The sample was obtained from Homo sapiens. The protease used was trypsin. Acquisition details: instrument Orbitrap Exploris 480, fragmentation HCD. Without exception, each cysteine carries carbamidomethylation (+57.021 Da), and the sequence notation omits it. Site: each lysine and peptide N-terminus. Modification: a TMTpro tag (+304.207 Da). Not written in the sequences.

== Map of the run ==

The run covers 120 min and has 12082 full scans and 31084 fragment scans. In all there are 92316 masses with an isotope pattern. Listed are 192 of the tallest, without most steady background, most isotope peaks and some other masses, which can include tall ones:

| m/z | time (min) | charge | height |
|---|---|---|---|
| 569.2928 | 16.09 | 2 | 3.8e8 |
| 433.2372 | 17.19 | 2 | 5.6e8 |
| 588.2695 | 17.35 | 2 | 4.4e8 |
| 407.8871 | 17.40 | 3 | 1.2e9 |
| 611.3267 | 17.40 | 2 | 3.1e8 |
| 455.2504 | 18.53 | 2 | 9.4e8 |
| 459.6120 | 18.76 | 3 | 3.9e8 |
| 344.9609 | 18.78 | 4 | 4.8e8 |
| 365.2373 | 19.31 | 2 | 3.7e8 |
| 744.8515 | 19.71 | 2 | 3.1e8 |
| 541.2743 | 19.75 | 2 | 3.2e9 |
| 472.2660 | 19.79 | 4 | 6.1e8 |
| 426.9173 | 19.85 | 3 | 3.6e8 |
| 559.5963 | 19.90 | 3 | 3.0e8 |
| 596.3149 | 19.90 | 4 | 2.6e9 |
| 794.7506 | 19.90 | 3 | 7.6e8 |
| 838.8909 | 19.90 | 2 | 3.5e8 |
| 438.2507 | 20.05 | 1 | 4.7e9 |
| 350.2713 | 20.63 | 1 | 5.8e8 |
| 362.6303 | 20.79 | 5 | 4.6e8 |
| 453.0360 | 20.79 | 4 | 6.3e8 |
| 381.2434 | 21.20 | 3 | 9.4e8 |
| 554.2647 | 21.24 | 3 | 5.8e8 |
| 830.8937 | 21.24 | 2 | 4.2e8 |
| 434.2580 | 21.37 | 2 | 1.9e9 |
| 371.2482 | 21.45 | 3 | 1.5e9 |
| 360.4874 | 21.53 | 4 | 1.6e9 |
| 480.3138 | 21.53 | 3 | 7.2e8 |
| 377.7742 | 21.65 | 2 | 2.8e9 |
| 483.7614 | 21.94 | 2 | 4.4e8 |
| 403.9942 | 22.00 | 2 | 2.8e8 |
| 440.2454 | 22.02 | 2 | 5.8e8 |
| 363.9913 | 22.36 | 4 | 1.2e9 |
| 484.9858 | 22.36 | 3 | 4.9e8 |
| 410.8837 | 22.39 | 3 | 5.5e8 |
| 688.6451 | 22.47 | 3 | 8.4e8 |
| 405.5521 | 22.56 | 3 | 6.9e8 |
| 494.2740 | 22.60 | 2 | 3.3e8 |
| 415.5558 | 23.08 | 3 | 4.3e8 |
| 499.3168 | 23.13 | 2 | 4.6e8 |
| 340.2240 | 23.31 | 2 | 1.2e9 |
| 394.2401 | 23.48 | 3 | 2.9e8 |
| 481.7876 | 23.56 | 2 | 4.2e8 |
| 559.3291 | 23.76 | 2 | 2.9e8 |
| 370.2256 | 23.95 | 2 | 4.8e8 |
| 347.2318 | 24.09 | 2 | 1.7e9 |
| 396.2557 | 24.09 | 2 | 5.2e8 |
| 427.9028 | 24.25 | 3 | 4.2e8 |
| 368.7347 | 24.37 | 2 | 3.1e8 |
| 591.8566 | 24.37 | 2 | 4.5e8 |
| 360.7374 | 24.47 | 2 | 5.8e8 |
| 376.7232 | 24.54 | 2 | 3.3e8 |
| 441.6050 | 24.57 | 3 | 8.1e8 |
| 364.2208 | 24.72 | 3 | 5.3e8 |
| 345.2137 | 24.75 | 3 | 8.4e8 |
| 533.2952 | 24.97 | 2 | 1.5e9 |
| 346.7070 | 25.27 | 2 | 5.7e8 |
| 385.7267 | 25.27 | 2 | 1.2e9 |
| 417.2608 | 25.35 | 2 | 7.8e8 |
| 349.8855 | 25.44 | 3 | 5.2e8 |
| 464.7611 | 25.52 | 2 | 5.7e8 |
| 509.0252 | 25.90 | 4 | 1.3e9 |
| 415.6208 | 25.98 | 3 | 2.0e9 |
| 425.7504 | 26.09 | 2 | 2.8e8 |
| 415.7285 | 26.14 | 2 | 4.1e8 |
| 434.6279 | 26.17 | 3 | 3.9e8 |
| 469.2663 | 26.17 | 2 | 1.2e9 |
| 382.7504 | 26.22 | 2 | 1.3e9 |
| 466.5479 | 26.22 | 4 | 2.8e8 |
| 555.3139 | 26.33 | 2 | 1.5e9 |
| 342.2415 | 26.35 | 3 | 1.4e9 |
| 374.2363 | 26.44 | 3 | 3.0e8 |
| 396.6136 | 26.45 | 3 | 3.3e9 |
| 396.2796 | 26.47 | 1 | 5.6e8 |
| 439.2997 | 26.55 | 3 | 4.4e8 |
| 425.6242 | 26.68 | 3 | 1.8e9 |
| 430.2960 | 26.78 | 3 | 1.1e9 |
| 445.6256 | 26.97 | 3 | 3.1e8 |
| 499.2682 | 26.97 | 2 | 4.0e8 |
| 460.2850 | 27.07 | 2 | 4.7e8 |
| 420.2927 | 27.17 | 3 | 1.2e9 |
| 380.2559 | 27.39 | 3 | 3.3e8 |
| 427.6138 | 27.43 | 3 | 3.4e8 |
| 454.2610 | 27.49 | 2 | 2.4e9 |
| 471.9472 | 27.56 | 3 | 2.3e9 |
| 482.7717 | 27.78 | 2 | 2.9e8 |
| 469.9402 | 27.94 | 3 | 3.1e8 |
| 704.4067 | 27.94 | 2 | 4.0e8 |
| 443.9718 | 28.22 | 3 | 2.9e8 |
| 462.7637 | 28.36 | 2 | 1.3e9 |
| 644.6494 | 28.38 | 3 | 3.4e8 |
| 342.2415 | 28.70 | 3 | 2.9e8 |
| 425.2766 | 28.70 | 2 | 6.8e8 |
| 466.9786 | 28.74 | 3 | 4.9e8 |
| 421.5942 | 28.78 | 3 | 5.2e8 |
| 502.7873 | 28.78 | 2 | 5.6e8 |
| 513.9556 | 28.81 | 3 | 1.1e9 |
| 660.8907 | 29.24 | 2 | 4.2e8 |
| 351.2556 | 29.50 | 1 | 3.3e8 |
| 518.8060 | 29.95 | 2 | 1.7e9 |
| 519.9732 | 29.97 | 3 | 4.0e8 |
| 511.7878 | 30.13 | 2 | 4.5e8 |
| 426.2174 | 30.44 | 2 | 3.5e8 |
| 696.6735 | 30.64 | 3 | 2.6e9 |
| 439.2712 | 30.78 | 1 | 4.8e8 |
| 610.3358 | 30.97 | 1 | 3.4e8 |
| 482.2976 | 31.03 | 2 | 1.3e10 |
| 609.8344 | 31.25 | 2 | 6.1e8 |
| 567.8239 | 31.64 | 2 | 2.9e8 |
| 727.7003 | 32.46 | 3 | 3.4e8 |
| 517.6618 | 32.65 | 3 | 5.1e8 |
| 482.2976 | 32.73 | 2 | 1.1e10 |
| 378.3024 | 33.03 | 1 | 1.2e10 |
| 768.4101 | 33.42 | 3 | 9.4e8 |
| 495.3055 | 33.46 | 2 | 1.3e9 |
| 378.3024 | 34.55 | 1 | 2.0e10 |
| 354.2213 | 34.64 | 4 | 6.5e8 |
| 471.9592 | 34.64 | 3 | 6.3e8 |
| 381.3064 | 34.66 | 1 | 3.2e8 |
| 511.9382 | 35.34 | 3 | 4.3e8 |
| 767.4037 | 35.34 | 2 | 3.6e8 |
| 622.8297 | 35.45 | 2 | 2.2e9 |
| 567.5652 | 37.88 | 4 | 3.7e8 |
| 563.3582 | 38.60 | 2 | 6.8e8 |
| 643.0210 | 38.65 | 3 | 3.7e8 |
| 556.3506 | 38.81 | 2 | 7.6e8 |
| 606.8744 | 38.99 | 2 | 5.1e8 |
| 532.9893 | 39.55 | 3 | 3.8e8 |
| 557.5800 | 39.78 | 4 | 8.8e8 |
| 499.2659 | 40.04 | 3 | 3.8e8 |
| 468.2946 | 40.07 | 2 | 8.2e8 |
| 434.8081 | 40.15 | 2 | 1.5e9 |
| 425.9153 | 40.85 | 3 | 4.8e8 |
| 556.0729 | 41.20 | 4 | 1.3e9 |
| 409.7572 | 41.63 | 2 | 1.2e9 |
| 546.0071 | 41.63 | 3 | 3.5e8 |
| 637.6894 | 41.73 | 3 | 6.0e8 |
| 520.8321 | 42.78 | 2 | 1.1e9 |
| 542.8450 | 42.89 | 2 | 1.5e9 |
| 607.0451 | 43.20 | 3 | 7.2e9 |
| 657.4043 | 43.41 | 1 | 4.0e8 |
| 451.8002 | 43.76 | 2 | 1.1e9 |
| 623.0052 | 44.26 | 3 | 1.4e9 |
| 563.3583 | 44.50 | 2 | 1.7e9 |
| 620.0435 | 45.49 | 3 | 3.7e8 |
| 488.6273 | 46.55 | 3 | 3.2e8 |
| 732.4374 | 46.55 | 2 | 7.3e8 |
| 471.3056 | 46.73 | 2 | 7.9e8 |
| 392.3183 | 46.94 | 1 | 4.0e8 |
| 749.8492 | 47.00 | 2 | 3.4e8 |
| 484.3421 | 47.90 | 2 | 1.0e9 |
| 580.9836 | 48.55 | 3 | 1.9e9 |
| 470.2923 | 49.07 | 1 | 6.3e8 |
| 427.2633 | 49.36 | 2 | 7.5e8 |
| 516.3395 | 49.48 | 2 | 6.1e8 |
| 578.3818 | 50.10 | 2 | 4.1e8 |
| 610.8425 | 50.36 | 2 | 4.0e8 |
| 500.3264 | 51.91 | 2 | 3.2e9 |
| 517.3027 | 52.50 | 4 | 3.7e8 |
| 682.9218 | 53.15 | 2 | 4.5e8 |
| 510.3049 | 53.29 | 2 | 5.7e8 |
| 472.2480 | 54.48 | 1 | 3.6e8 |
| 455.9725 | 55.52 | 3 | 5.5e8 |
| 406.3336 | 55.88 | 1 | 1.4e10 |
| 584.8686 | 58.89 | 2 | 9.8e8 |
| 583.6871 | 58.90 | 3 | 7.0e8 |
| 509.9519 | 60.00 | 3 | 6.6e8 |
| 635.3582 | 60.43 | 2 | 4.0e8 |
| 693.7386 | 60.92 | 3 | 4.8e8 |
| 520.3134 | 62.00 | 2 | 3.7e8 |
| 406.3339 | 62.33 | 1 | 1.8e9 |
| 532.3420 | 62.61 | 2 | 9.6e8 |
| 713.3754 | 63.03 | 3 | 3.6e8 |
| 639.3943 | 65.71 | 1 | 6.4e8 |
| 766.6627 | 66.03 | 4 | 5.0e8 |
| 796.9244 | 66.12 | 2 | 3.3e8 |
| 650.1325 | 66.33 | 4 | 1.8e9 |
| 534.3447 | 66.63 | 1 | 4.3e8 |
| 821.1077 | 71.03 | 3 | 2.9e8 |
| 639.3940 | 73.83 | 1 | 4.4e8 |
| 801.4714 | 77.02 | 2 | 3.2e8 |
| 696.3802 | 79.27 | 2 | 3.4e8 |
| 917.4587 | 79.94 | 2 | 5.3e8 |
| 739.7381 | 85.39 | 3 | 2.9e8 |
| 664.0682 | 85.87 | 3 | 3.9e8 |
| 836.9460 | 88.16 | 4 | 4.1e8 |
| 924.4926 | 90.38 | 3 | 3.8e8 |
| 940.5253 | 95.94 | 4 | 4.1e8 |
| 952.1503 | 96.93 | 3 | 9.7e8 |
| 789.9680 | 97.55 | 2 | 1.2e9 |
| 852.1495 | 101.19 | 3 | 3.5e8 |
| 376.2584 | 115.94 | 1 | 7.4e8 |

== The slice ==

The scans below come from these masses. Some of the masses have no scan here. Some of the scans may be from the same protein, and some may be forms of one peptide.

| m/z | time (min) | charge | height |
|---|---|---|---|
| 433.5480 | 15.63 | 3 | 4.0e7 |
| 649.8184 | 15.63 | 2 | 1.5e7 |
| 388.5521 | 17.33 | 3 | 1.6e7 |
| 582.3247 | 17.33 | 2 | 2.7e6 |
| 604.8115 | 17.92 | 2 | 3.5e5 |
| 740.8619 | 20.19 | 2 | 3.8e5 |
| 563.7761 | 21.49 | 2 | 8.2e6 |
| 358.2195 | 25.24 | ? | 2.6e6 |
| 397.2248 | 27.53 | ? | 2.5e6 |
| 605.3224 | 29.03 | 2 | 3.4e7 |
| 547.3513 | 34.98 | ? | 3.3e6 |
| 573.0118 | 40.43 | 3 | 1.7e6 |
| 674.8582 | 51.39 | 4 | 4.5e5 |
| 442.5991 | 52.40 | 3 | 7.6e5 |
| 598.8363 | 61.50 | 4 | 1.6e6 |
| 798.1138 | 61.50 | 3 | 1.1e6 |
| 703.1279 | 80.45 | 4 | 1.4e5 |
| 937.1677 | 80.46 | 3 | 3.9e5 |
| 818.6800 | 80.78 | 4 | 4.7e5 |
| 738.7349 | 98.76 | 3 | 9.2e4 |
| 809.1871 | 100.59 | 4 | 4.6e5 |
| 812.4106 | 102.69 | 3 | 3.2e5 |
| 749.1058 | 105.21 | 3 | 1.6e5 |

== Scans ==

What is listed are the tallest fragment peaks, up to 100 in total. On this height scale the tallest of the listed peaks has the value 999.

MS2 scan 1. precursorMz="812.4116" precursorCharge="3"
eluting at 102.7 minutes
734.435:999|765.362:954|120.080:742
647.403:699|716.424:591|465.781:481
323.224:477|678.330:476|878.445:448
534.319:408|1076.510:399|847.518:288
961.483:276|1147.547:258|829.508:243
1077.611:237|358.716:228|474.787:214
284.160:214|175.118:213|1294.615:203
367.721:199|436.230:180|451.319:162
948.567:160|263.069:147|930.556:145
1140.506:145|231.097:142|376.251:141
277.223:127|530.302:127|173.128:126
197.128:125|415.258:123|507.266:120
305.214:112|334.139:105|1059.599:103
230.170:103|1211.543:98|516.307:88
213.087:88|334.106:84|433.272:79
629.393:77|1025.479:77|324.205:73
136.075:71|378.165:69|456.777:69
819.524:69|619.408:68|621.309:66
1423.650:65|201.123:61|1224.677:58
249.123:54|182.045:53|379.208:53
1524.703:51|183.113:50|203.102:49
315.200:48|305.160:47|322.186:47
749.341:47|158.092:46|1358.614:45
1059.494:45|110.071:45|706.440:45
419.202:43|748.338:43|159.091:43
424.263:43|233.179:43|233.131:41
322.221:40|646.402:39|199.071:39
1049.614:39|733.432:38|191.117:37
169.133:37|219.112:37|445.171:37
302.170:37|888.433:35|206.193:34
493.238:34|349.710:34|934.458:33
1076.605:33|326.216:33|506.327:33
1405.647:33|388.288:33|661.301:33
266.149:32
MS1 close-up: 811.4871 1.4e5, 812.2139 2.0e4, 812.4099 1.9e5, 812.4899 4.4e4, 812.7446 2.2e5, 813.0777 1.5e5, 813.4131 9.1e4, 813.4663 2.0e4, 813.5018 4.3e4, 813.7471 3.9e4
Match: AGTLSITEFADM[+15.9949]LSGNAGGFR, near certain
Source protein: Plectin (PLEC, Q15149)
Assignments:
- 120.080: Imm-F
- 158.092: y1-NH3+
- 173.128: internal-LS-CO
- 175.118: y1+
- 183.113: internal-LS-H2O
- 191.117: internal-FA-CO
- 201.123: internal-LS
- 203.102: internal-TE-CO
- 213.087: internal-TE-H2O
- 219.112: internal-FA
- 231.097: internal-TE
- 263.069: internal-DM[+15.9949]
- 284.160: internal-TLS-H2O
- 302.170: internal-TLS
- 305.160: y2-NH3+
- 305.214: whole tag
- 322.186: y2+
- 334.106: internal-ADM[+15.9949]
- 334.139: internal-FAD
- 376.251: b1+
- 378.165: internal-TEF
- 379.208: y3+
- 415.258: b2-H2O+
- 419.202: y4-NH3+
- 433.272: b2+
- 436.230: y4+
- 506.327: a3+
- 507.266: y5+
- 516.307: b3-H2O+
- 534.319: b3+
- 619.408: a4+
- 621.309: y6+
- 629.393: b4-H2O+
- 647.403: b4+
- 661.301: y7-NH3+
- 678.330: y7+
- 706.440: a5+
- 716.424: b5-H2O+
- 734.435: b5+
- 748.338: y8-NH3+
- 765.362: y8+
- 819.524: a6+
- 829.508: b6-H2O+
- 847.518: b6+
- 878.445: y9+
- 930.556: b7-H2O+
- 948.567: b7+
- 961.483: y10-CH4SO+
- 1025.479: y10+
- 1049.614: a8+
- 1059.599: b8-H2O+
- 1076.510: y11-CH4SO+
- 1077.611: b8+
- 1140.506: y11+
- 1147.547: y12-CH4SO+
- 1211.543: y12+
- 1224.677: b9+
- 1294.615: y13-CH4SO+
- 1358.614: y13+
- 1423.650: y14-CH4SO+
- 1524.703: y15-CH4SO+

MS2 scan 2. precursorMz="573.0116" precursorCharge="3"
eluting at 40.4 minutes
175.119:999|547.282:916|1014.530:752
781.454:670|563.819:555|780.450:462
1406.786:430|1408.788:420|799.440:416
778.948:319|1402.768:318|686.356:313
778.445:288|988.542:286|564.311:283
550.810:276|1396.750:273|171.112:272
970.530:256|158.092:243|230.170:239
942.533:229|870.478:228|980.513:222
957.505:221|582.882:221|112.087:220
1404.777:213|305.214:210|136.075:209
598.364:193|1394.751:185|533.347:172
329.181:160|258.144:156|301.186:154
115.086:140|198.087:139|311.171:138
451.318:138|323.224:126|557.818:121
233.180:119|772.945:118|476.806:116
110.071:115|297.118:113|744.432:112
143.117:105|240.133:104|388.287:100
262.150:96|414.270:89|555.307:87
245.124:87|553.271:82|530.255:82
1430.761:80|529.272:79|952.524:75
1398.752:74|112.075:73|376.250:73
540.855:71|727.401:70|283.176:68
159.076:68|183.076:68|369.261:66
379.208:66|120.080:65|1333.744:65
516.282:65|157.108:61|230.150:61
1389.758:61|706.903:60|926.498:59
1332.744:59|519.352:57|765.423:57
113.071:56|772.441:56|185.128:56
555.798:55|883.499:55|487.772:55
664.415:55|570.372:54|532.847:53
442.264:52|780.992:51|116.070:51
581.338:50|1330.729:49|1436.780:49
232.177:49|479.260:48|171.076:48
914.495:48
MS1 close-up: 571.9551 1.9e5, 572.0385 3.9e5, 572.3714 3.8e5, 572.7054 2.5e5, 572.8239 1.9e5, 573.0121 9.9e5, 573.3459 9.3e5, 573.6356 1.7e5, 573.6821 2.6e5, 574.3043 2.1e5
Match: KSQLVYQSR, near certain
Source protein: Galectin-3-binding protein (LGALS3BP, Q08380)
Assignments:
- 112.087: Imm-R-NH3
- 136.075: Imm-Y
- 157.108: y1-H2O+
- 158.092: y1-NH3+
- 175.119: y1+
- 245.124: y2-NH3+
- 262.150: y2+
- 305.214: whole tag
- 369.261: b1++
- 476.806: b3++
- 533.347: b4++
- 553.271: y4+
- 582.882: b5++
- 664.415: b6++
- 765.423: y6+
- 980.513: y8+

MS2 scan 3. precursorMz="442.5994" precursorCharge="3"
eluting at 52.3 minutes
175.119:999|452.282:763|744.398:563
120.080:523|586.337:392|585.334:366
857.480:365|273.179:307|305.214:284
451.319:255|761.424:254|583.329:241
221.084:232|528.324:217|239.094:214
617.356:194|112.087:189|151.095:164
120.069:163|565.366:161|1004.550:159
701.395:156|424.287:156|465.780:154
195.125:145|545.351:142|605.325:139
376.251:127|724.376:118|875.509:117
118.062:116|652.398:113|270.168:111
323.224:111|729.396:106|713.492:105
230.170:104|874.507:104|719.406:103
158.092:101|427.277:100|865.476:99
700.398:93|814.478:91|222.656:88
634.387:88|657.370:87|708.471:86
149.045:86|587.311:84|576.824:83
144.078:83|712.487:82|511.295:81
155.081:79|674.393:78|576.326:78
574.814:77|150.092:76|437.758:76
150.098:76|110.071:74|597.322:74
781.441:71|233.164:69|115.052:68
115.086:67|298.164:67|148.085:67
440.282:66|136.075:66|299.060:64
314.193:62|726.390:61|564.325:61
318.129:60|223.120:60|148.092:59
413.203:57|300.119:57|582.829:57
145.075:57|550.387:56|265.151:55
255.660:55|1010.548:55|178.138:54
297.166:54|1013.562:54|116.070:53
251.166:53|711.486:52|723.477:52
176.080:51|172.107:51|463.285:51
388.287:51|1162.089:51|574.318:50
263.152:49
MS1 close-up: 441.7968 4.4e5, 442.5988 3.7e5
Match: FISETLRR, near certain
Source protein: Plectin (PLEC, Q15149)
Assignments:
- 112.087: Imm-R-NH3
- 120.080: Imm-F
- 158.092: y1-NH3+
- 175.119: y1+
- 222.656: y3++
- 273.179: y4++
- 300.119: internal-SET-H2O
- 305.214: whole tag
- 314.193: y2-NH3+
- 318.129: internal-SET
- 424.287: a1+
- 427.277: y3-NH3+
- 437.758: y7++
- 452.282: b1+
- 528.324: y4-NH3+
- 545.351: y4+
- 565.366: b2+
- 634.387: b3-H2O+
- 652.398: b3+
- 657.370: y5-NH3+
- 674.393: y5+
- 744.398: y6-NH3+
- 761.424: y6+
- 781.441: b4+
- 857.480: y7-NH3+
- 874.507: y7+

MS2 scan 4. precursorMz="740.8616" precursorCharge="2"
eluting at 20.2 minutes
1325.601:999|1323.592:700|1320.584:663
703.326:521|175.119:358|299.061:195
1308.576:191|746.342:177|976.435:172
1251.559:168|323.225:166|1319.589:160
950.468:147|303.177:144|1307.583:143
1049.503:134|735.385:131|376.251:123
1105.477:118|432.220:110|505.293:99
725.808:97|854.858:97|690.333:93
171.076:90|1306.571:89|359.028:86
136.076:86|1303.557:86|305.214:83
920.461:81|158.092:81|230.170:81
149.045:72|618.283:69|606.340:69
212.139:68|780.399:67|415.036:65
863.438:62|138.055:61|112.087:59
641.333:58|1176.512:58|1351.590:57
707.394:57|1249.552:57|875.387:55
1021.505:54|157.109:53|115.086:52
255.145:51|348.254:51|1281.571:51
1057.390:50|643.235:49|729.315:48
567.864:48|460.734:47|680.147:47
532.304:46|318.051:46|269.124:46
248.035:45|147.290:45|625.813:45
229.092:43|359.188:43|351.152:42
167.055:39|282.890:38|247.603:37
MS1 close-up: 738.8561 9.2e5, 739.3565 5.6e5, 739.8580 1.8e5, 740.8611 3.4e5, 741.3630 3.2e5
Match: AETEQGEQ[+0.9840]QR, very likely / AETEQGEQQ[+0.9840]R, long shot
The peaks do not settle the modification site.
Source protein: Plectin (PLEC, Q15149)
Assignments under the best match:
- 112.087: Imm-R-NH3
- 157.109: y1-H2O+
- 158.092: y1-NH3+
- 175.119: y1+
- 303.177: y2+
- 305.214: whole tag
- 348.254: a1+
- 376.251: b1+
- 432.220: y3+
- 505.293: b2+
- 606.340: b3+
- 618.283: y5+
- 729.315: y6-NH3+
- 735.385: b4+
- 746.342: y6+
- 863.438: b5+
- 875.387: y7+
- 920.461: b6+
- 976.435: y8+
- 1021.505: a7+
- 1049.503: b7+
- 1105.477: y9+

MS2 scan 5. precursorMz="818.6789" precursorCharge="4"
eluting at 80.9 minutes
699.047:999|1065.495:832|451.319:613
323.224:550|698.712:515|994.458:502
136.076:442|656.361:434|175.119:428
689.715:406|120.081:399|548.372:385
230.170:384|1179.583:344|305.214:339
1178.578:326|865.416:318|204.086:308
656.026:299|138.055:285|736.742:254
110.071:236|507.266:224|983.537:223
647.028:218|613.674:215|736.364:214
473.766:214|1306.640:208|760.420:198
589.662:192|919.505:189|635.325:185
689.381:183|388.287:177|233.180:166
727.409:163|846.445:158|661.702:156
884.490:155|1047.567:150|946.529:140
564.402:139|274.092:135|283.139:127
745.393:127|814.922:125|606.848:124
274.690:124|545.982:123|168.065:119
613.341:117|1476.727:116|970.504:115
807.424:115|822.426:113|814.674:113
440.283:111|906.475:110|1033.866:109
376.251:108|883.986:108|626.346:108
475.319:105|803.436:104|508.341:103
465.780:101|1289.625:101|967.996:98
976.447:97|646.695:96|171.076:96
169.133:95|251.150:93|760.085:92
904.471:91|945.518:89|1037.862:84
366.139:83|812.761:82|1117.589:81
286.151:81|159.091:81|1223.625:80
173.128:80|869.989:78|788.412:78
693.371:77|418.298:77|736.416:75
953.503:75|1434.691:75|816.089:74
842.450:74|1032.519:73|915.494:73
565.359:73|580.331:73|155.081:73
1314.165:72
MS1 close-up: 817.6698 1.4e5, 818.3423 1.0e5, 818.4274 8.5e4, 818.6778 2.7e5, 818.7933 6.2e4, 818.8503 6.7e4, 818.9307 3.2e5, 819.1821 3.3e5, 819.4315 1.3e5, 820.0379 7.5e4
Match: RLQEDKEQMAQQLAEETQGFQR, near certain
Source protein: Plectin (PLEC, Q15149)
Assignments:
- 120.081: Imm-F
- 175.119: y1+
- 286.151: y2-NH3+
- 305.214: whole tag
- 473.766: b5++
- 507.266: y4+
- 545.982: b8+++
- 589.662: b9+++
- 613.341: b10+++
- 613.674: b10+++ iso1
- 635.325: y5+
- 656.026: b11+++
- 656.361: b11+++ iso1
- 698.712: b12+++
- 699.047: b12+++ iso1
- 760.085: b14+++
- 760.420: b14+++ iso1
- 865.416: y7+
- 883.986: b9++
- 884.490: b9++ iso1
- 919.505: b10++
- 946.529: b5+
- 976.447: y8-H2O+
- 983.537: b11++
- 994.458: y8+
- 1047.567: b12++
- 1065.495: y9+
- 1178.578: y10+
- 1179.583: y10+ iso1
- 1306.640: y11+
- 1434.691: y12+

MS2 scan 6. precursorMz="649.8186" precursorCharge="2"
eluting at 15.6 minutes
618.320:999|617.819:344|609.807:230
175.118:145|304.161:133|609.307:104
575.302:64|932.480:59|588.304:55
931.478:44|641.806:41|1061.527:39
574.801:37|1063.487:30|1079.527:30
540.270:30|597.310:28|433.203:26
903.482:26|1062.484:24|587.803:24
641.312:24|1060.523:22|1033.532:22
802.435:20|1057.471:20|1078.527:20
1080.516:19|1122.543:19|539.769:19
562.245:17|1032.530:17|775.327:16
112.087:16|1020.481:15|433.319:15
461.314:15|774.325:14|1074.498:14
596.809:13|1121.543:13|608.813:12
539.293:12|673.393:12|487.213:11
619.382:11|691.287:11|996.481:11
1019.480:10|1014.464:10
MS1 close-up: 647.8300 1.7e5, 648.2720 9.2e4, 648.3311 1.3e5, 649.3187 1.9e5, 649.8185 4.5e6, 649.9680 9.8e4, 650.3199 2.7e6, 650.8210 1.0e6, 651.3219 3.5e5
Match: RM[+15.9949]EEEER, very likely
Source protein: Plectin (PLEC, Q15149)
Assignments:
- 112.087: Imm-R-NH3
- 175.118: y1+
- 304.161: y2+
- 433.203: y3+
- 433.319: a1+
- 461.314: b1+
- 562.245: y4+
- 617.819: precursor-CH4SO++
- 673.393: b3-CH4SO+
- 691.287: y5+
- 774.325: y6-CH4SO+
- 802.435: b4-CH4SO+
- 931.478: b5-CH4SO+
- 1060.523: b6-CH4SO+

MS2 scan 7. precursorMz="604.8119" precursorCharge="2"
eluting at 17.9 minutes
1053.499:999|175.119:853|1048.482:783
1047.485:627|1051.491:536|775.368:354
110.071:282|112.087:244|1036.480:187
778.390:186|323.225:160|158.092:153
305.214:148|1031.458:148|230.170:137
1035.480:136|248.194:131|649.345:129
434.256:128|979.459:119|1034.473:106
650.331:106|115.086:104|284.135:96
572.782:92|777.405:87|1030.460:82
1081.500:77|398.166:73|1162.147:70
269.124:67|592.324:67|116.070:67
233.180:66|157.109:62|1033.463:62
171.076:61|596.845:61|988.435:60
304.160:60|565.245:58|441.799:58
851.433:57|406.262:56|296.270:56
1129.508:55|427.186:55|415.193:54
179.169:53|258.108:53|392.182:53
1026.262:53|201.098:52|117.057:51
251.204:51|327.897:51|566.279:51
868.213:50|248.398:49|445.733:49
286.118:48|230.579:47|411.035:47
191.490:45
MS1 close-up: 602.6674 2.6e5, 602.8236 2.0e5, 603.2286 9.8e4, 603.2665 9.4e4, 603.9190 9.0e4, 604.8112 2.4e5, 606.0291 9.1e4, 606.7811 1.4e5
Match: EGTGQQER, near certain
Source protein: La-related protein 1 (LARP1, Q6PKG0)
Assignments:
- 112.087: Imm-R-NH3
- 157.109: y1-H2O+
- 158.092: y1-NH3+
- 175.119: y1+
- 304.160: y2+
- 305.214: whole tag
- 406.262: a1+
- 415.193: y3-NH3+
- 434.256: b1+
- 592.324: b3+
- 649.345: b4+
- 775.368: y7+
- 777.405: b5+

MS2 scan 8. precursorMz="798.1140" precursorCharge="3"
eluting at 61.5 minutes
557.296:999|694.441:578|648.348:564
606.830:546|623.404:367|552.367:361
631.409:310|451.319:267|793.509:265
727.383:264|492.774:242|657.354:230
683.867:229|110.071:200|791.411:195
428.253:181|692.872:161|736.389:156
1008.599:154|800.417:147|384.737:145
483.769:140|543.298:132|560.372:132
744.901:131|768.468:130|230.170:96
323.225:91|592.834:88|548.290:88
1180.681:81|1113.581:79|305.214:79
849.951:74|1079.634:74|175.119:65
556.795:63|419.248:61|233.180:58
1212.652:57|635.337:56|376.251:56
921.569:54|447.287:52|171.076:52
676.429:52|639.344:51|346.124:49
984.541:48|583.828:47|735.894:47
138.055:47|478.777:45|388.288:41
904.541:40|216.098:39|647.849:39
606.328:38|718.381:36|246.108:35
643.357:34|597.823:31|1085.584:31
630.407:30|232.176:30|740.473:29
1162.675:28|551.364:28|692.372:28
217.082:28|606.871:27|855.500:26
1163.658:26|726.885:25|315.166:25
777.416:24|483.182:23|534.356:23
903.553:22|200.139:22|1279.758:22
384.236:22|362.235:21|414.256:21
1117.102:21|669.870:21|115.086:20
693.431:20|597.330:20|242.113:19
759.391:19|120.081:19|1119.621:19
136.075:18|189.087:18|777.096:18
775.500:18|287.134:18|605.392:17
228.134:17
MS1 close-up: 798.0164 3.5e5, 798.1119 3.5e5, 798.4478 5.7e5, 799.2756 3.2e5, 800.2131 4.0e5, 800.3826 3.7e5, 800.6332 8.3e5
Match: AALAHSEEVTASQVAATK, near certain
Source protein: Plectin (PLEC, Q15149)
Assignments:
- 110.071: Imm-H
- 189.087: internal-SE-CO
- 200.139: internal-QV-CO
- 216.098: internal-SQ
- 217.082: internal-SE
- 228.134: internal-QV
- 287.134: internal-ASQ
- 305.214: whole tag
- 315.166: internal-SQV
- 346.124: internal-SEE
- 376.251: b1+
- 384.737: b5++
- 419.248: b6-H2O++
- 428.253: b6++
- 447.287: b2+
- 451.319: y1+
- 483.182: internal-HSEE
- 483.769: b7-H2O++
- 492.774: b7++
- 534.356: y2-H2O+
- 548.290: b8-H2O++
- 552.367: y2+
- 557.296: b8++
- 560.372: b3+
- 597.823: b9-H2O++
- 605.392: y3-H2O+
- 606.830: b9++
- 623.404: y3+
- 631.409: b4+
- 648.348: b10-H2O++
- 657.354: b10++
- 676.429: y4-H2O+
- 683.867: b11-H2O++
- 692.872: b11++
- 694.441: y4+
- 727.383: b12-H2O++
- 736.389: b12++
- 740.473: a5+
- 768.468: b5+
- 775.500: y5-H2O+
- 791.411: b13-H2O++
- 793.509: y5+
- 800.417: b13++
- 849.951: b14++
- 855.500: b6+
- 903.553: y6-H2O+
- 904.541: y6-NH3+
- 921.569: y6+
- 984.541: b7+
- 1008.599: y7+
- 1079.634: y8+
- 1085.584: a8+
- 1113.581: b8+
- 1162.675: y9-H2O+
- 1163.658: y9-NH3+
- 1180.681: y9+
- 1212.652: b9+
- 1279.758: y10+

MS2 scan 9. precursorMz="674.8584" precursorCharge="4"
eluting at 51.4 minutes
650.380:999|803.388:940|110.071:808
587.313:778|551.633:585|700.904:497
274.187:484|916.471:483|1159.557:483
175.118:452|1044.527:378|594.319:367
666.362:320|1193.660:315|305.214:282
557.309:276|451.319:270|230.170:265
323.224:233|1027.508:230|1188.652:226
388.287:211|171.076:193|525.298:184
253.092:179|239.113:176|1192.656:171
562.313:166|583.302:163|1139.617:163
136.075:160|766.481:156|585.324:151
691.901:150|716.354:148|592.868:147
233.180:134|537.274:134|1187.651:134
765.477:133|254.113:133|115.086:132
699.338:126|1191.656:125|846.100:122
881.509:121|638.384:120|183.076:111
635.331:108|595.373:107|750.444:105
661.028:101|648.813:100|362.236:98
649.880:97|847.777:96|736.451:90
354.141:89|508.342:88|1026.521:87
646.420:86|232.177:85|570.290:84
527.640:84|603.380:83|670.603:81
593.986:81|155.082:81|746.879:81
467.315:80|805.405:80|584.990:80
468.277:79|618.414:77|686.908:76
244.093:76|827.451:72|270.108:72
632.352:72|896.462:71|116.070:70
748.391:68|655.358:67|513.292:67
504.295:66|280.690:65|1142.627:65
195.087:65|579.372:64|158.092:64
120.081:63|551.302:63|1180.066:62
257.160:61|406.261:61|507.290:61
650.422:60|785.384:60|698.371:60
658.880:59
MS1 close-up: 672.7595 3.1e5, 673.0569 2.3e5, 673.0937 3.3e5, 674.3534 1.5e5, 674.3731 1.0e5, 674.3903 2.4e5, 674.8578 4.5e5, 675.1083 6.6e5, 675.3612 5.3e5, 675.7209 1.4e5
Match: GYLNKDTHDQLSEPSEVR, near certain
Source protein: Plectin (PLEC, Q15149)
Assignments:
- 110.071: Imm-H
- 136.075: Imm-Y
- 158.092: y1-NH3+
- 175.118: y1+
- 239.113: internal-TH
- 244.093: internal-DQ
- 253.092: internal-HD
- 257.160: y2-NH3+
- 274.187: y2+
- 305.214: whole tag
- 354.141: internal-DTH
- 362.236: b1+
- 507.290: b2-H2O+
- 513.292: b8+++
- 525.298: b2+
- 551.633: b9+++
- 570.290: y5-NH3+
- 587.313: y5+
- 592.868: b5++
- 594.319: b10+++
- 638.384: b3+
- 648.813: y11++
- 650.380: b6++
- 661.028: b12+++
- 670.603: precursor-NH3++++
- 691.901: b7-H2O++
- 699.338: y12++
- 700.904: b7++
- 716.354: y6+
- 785.384: y7-H2O+
- 803.388: y7+
- 916.471: y8+
- 1026.521: y9-H2O+
- 1027.508: y9-NH3+
- 1044.527: y9+
- 1159.557: y10+

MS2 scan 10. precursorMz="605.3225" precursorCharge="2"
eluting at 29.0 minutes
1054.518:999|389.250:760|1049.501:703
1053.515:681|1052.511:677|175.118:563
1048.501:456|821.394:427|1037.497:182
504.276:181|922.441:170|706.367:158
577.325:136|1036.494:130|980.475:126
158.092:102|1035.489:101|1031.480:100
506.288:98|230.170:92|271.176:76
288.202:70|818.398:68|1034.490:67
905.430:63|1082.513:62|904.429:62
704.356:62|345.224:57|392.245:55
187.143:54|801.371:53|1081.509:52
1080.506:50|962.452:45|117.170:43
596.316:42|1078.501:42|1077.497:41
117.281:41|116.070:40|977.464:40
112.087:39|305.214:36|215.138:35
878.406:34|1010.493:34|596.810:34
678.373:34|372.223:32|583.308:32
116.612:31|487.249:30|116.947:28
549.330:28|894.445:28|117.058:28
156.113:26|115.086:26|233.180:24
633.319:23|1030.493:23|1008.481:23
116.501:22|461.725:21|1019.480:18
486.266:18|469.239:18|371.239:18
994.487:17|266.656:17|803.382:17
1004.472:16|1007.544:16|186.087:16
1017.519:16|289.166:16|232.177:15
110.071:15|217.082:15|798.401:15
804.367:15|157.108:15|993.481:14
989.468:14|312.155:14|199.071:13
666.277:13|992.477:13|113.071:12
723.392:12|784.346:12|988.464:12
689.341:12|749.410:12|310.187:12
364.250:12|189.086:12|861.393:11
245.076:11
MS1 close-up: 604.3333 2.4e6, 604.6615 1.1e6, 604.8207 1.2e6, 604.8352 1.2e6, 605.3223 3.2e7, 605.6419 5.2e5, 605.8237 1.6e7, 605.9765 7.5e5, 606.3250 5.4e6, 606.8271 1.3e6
Match: SNAEDTLR, near certain
Source protein: Plectin (PLEC, Q15149)
Assignments:
- 112.087: Imm-R-NH3
- 157.108: y1-H2O+
- 158.092: y1-NH3+
- 175.118: y1+
- 271.176: y2-NH3+
- 288.202: y2+
- 305.214: whole tag
- 364.250: a1+
- 371.239: y3-H2O+
- 372.223: y3-NH3+
- 389.250: y3+
- 392.245: b1+
- 486.266: y4-H2O+
- 487.249: y4-NH3+
- 504.276: y4+
- 506.288: b2+
- 549.330: a3+
- 577.325: b3+
- 596.316: precursor-H2O++
- 596.810: precursor-NH3++
- 633.319: y5+
- 678.373: a4+
- 689.341: b4-NH3+
- 704.356: y6+
- 706.367: b4+
- 801.371: y7-NH3+
- 803.382: b5-H2O+
- 804.367: b5-NH3+
- 818.398: y7+
- 821.394: b5+
- 894.445: a6+
- 904.429: b6-H2O+
- 905.430: b6-H2O+ iso1
- 922.441: b6+
- 1017.519: b7-H2O+

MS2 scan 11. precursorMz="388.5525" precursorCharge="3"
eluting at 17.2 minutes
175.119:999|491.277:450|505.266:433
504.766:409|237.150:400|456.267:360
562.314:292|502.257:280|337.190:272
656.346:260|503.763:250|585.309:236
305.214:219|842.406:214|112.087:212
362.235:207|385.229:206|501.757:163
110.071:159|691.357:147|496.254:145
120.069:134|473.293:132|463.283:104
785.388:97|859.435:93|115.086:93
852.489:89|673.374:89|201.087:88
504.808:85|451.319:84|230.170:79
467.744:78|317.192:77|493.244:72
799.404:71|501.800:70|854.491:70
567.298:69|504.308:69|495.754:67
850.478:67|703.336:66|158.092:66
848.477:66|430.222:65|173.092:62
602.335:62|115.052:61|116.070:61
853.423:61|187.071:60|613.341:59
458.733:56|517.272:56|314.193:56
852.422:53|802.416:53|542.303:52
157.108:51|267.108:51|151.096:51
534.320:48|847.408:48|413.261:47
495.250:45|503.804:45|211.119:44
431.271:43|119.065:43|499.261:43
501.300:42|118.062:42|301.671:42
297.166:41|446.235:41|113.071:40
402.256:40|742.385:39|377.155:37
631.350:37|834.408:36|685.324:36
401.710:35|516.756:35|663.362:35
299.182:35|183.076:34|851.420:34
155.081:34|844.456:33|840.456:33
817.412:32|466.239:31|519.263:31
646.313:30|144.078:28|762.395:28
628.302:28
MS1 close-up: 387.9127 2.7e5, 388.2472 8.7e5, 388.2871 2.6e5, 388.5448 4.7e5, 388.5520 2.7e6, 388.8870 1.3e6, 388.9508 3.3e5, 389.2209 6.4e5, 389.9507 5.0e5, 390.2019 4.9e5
Match: GEAEAARR, near certain
Source protein: Plectin (PLEC, Q15149)
Assignments:
- 112.087: Imm-R-NH3
- 157.108: y1-H2O+
- 158.092: y1-NH3+
- 173.092: internal-EA-CO
- 175.119: y1+
- 183.076: internal-EA-H2O
- 201.087: internal-EA
- 237.150: y4++
- 299.182: internal-AAR
- 301.671: y5++
- 305.214: whole tag
- 314.193: y2-NH3+
- 337.190: y6++
- 362.235: b1+
- 385.229: y3-NH3+
- 401.710: y7++
- 402.256: y3+
- 456.267: y4-NH3+
- 463.283: a2+
- 473.293: y4+
- 491.277: b2+
- 534.320: a3+
- 562.314: b3+
- 585.309: y5-NH3+
- 602.335: y5+
- 656.346: y6-NH3+
- 663.362: a4+
- 673.374: y6+
- 691.357: b4+
- 762.395: b5+
- 785.388: y7-NH3+
- 802.416: y7+

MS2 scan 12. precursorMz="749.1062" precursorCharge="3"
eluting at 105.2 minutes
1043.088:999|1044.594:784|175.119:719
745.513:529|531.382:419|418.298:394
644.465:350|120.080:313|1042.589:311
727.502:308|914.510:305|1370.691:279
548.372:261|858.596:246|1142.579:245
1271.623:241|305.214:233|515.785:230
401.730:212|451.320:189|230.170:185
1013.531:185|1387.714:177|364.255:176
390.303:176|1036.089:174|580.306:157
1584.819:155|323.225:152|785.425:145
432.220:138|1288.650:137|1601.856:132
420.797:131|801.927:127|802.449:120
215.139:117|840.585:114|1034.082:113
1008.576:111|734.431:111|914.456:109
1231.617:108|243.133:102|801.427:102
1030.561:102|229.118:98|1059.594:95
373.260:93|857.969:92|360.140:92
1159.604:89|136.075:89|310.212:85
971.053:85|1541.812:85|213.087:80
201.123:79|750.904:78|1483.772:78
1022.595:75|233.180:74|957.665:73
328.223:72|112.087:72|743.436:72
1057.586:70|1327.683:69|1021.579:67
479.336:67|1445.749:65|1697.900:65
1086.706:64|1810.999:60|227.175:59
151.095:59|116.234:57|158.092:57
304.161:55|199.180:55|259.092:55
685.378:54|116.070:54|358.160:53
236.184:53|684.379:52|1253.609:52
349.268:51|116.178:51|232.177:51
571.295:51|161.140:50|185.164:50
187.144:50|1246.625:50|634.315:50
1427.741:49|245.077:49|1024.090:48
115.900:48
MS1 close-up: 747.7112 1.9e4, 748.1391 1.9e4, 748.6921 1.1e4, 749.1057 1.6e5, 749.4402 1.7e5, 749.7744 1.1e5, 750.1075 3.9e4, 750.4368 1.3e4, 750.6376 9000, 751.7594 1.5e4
Match: ILITIVEEVETLRQER, near certain
Source protein: Plectin (PLEC, Q15149)
Assignments:
- 112.087: Imm-R-NH3
- 158.092: y1-NH3+
- 175.119: y1+
- 187.144: internal-IT-CO
- 199.180: internal-LI-CO
- 201.123: internal-VE-CO
- 215.139: internal-IT
- 227.175: internal-LI
- 229.118: internal-VE
- 259.092: internal-EE
- 304.161: y2+
- 305.214: whole tag
- 310.212: internal-LIT-H2O
- 328.223: internal-LIT
- 358.160: internal-VEE
- 390.303: a1+
- 401.730: y6++
- 418.298: b1+
- 432.220: y3+
- 515.785: y8++
- 531.382: b2+
- 571.295: y4-NH3+
- 580.306: y9++
- 644.465: b3+
- 684.379: y5-NH3+
- 727.502: b4-H2O+
- 743.436: precursor-NH3+++
- 745.513: b4+
- 750.904: y12++
- 785.425: y6-NH3+
- 801.427: y13++
- 801.927: y13++ iso1
- 802.449: y6+
- 840.585: b5-H2O+
- 857.969: y14++
- 858.596: b5+
- 914.510: y15++
- 957.665: b6+
- 1013.531: y8-NH3+
- 1030.561: y8+
- 1086.706: b7+
- 1142.579: y9-NH3+
- 1159.604: y9+
- 1271.623: y10-NH3+
- 1288.650: y10+
- 1370.691: y11-NH3+
- 1387.714: y11+
- 1483.772: y12-NH3+
- 1584.819: y13-NH3+
- 1601.856: y13+
- 1697.900: y14-NH3+
- 1810.999: y15-NH3+

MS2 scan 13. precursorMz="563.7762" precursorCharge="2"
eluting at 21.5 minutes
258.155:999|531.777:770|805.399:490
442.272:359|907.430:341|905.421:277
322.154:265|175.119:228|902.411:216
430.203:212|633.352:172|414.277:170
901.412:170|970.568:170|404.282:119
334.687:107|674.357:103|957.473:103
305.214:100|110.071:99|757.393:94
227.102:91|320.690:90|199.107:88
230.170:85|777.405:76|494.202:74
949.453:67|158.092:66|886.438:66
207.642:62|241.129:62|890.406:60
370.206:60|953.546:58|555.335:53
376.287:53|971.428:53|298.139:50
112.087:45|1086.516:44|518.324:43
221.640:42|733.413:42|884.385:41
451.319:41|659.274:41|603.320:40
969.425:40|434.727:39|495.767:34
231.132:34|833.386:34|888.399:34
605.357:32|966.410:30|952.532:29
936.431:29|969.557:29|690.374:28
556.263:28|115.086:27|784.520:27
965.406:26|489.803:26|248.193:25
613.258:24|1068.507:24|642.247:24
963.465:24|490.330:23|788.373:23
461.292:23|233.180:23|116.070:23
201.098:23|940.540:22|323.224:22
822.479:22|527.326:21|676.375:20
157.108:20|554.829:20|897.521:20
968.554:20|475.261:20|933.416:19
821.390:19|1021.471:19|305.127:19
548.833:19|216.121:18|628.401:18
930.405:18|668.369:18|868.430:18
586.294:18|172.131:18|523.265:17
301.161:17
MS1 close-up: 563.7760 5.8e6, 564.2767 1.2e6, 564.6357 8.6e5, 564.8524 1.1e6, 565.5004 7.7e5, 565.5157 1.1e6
Match: VNDGDM[+15.9949]R, near certain
Source protein: Galectin-3-binding protein (LGALS3BP, Q08380)
Assignments:
- 112.087: Imm-R-NH3
- 157.108: y1-H2O+
- 158.092: y1-NH3+
- 175.119: y1+
- 258.155: y2-CH4SO+
- 305.127: y2-NH3+
- 305.214: whole tag
- 322.154: y2+
- 376.287: a1+
- 404.282: b1+
- 430.203: y4-CH4SO+
- 490.330: a2+
- 494.202: y4+
- 518.324: b2+
- 531.777: precursor-CH4SO++
- 605.357: a3+
- 633.352: b3+
- 659.274: y6-CH4SO+
- 690.374: b4+
- 777.405: a5+
- 788.373: b5-NH3+
- 805.399: b5+

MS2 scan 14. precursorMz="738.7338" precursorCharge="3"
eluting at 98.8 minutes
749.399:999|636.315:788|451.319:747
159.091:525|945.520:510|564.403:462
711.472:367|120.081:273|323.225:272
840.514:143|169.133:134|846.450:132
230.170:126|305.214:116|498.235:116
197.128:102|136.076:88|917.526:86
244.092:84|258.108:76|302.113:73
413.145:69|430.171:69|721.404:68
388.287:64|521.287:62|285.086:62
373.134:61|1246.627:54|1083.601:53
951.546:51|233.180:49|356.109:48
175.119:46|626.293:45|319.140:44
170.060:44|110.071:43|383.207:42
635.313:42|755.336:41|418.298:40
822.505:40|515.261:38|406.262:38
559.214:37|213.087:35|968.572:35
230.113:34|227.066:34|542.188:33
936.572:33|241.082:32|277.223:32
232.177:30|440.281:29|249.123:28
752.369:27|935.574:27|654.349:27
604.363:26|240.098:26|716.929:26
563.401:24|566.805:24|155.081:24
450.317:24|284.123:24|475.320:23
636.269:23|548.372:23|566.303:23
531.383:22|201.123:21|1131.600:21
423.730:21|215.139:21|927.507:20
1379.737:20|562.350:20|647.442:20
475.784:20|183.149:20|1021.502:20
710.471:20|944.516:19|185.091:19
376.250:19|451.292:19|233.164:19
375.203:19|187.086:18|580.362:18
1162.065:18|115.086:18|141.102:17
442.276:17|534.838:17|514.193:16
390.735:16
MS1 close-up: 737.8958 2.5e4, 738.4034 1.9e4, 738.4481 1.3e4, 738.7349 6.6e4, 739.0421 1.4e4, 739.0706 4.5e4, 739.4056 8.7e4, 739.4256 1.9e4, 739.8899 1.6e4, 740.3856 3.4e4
Match: TDDIPVWDQEFLK, near certain
Source protein: S-phase kinase-associated protein 1 (SKP1, P63208)
Assignments:
- 120.081: Imm-F
- 159.091: Imm-W
- 169.133: internal-PV-CO
- 197.128: internal-PV
- 230.113: internal-QE-CO
- 240.098: internal-QE-H2O
- 244.092: internal-DQ
- 258.108: internal-QE
- 302.113: internal-WD
- 305.214: whole tag
- 373.134: internal-DQE
- 383.207: internal-PVW
- 406.262: b1+
- 430.171: internal-WDQ
- 451.319: y1+
- 475.784: y5-H2O++
- 498.235: internal-PVWD
- 521.287: b2+
- 559.214: internal-WDQE
- 564.403: y2+
- 626.293: internal-PVWDQ
- 636.315: b3+
- 711.472: y3+
- 721.404: a4+
- 749.399: b4+
- 755.336: internal-PVWDQE
- 822.505: y4-H2O+
- 840.514: y4+
- 846.450: b5+
- 917.526: a6+
- 927.507: b6-H2O+
- 945.520: b6+
- 951.546: y5-NH3+
- 968.572: y5+
- 1083.601: y6+
- 1131.600: b7+
- 1246.627: b8+

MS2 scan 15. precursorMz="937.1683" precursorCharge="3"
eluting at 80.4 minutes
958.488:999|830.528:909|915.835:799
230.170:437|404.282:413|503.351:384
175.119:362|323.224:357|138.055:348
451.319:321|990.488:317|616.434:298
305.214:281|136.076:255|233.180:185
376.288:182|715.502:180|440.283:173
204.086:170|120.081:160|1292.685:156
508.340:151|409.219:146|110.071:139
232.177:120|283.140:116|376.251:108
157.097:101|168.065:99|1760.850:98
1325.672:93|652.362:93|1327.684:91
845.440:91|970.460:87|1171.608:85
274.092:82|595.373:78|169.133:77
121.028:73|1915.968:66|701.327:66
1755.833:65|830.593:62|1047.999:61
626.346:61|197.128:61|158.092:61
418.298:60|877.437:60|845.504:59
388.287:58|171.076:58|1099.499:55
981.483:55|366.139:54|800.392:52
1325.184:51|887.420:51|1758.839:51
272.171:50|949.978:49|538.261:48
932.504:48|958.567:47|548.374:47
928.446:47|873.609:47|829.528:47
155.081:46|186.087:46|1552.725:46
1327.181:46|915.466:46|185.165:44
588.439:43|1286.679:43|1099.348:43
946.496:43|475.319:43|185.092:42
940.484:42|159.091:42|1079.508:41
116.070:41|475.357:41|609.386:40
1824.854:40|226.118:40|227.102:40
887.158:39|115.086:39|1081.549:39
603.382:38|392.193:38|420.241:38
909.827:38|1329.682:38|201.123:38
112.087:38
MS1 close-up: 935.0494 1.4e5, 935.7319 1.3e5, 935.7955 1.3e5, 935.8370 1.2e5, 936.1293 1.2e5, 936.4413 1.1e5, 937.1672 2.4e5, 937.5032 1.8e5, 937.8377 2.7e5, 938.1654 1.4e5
Match: VVIVDPETGKEM[+15.9949]SVYEAYR, near certain
Source protein: Plectin (PLEC, Q15149)
Assignments:
- 112.087: Imm-R-NH3
- 136.076: Imm-Y
- 158.092: y1-NH3+
- 175.119: y1+
- 305.214: whole tag
- 376.288: a1+
- 392.193: y3-NH3+
- 404.282: b1+
- 409.219: y3+
- 475.357: a2+
- 503.351: b2+
- 538.261: y4+
- 588.439: a3+
- 616.434: b3+
- 701.327: y5+
- 715.502: b4+
- 800.392: y6+
- 830.528: b5+
- 845.440: y12-CH4SO++
- 877.437: y12++
- 887.420: y7+
- 915.835: precursor-CH4SO+++
- 958.488: y14-CH4SO++
- 970.460: y8-CH4SO+
- 981.483: y14-H2O++
- 990.488: y14++
- 1047.999: y15++
- 1099.499: y9-CH4SO+
- 1915.968: y14-CH4SO+

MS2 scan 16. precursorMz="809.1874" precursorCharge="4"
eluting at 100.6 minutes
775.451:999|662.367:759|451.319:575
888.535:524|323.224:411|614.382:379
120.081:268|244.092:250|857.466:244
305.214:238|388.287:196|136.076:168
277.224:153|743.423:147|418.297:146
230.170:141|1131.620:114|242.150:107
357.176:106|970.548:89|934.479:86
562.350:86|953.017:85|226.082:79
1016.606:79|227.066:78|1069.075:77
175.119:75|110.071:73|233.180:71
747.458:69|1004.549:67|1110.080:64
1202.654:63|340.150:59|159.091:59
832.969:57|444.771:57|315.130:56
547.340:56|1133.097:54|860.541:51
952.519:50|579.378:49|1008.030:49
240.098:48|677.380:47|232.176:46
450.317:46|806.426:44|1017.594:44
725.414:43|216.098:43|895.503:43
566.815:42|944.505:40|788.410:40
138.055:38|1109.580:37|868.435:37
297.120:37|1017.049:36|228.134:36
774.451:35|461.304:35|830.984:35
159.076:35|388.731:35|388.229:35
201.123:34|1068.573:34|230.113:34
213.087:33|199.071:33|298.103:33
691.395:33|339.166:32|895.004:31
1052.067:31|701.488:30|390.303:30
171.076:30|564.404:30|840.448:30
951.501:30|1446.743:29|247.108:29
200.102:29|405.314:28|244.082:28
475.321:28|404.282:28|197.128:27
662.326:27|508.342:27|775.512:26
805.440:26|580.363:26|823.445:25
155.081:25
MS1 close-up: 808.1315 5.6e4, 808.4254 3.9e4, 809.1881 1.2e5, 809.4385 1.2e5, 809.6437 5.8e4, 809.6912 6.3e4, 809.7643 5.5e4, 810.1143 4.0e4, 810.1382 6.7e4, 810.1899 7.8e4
Match: LEDLLQDAQDEKEQLNEYK, near certain
Source protein: Plectin (PLEC, Q15149)
Assignments:
- 136.076: Imm-Y
- 200.102: internal-AQ
- 216.098: internal-QD-CO
- 228.134: internal-LN
- 242.150: internal-LQ
- 244.092: internal-QD
- 305.214: whole tag
- 315.130: internal-QDA
- 357.176: internal-LQD
- 390.303: a1+
- 418.297: b1+
- 451.319: y1+
- 547.340: b2+
- 562.350: internal-EK
- 614.382: y2+
- 662.367: b3+
- 677.380: internal-DEK
- 691.395: internal-EKE
- 725.414: y3-H2O+
- 743.423: y3+
- 747.458: a4+
- 775.451: b4+
- 805.440: internal-QDEK
- 840.448: y4-NH3+
- 857.466: y4+
- 860.541: a5+
- 888.535: b5+
- 895.004: y9++
- 895.503: y9++ iso1
- 952.519: y10++
- 953.017: y10++ iso1
- 970.548: y5+
- 1008.030: y11-NH3++
- 1052.067: y12++
- 1068.573: b13++
- 1069.075: b13++ iso1
- 1109.580: y13++
- 1110.080: y13++ iso1
- 1131.620: b7+
- 1202.654: b8+

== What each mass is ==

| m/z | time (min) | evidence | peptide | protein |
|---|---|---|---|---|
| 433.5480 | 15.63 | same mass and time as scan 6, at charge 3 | RM[+15.9949]EEEER | PLEC |
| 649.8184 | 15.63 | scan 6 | RM[+15.9949]EEEER | PLEC |
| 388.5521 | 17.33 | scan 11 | GEAEAARR | PLEC |
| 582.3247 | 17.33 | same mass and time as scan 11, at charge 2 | GEAEAARR | PLEC |
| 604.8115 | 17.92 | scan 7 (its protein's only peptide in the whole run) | EGTGQQER | LARP1 (rests on one peptide) |
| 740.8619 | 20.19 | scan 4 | AETEQGEQ[+0.9840]QR (site uncertain) | PLEC |
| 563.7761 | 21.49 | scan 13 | VNDGDM[+15.9949]R | LGALS3BP |
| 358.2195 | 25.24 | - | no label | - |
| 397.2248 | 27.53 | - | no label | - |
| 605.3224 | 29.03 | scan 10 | SNAEDTLR | PLEC |
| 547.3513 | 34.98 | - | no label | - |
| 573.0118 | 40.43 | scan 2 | KSQLVYQSR | LGALS3BP |
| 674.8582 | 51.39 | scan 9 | GYLNKDTHDQLSEPSEVR | PLEC |
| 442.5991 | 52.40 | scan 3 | FISETLRR | PLEC |
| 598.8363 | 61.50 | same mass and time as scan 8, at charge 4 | AALAHSEEVTASQVAATK | PLEC |
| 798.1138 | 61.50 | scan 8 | AALAHSEEVTASQVAATK | PLEC |
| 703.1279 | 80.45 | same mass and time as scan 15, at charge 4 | VVIVDPETGKEM[+15.9949]SVYEAYR | PLEC |
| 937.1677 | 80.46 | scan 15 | VVIVDPETGKEM[+15.9949]SVYEAYR | PLEC |
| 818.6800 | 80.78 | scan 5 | RLQEDKEQMAQQLAEETQGFQR | PLEC |
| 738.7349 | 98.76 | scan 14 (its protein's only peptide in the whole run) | TDDIPVWDQEFLK | SKP1 (rests on one peptide) |
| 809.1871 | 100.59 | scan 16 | LEDLLQDAQDEKEQLNEYK | PLEC |
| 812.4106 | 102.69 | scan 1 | AGTLSITEFADM[+15.9949]LSGNAGGFR | PLEC |
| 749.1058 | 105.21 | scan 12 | ILITIVEEVETLRQER | PLEC |

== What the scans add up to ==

- Scans 1, 3, 4, 5, 6, 8, 9, 10, 11, 12, 15 and 16: 12 peptides of Plectin (PLEC, Q15149). These scans cover residues 897-915, 1473-1486, 1857-1866, 2090-2097, 2218-2225, 2482-2503, 2744-2761, 3424-3439, 3964-3981, 4278-4296 and 4361-4381 of its 4684 residues.
- Scans 2 and 13: 2 peptides of Galectin-3-binding protein (LGALS3BP, Q08380). These scans cover residues 19-25 and 427-435 of its 585 residues.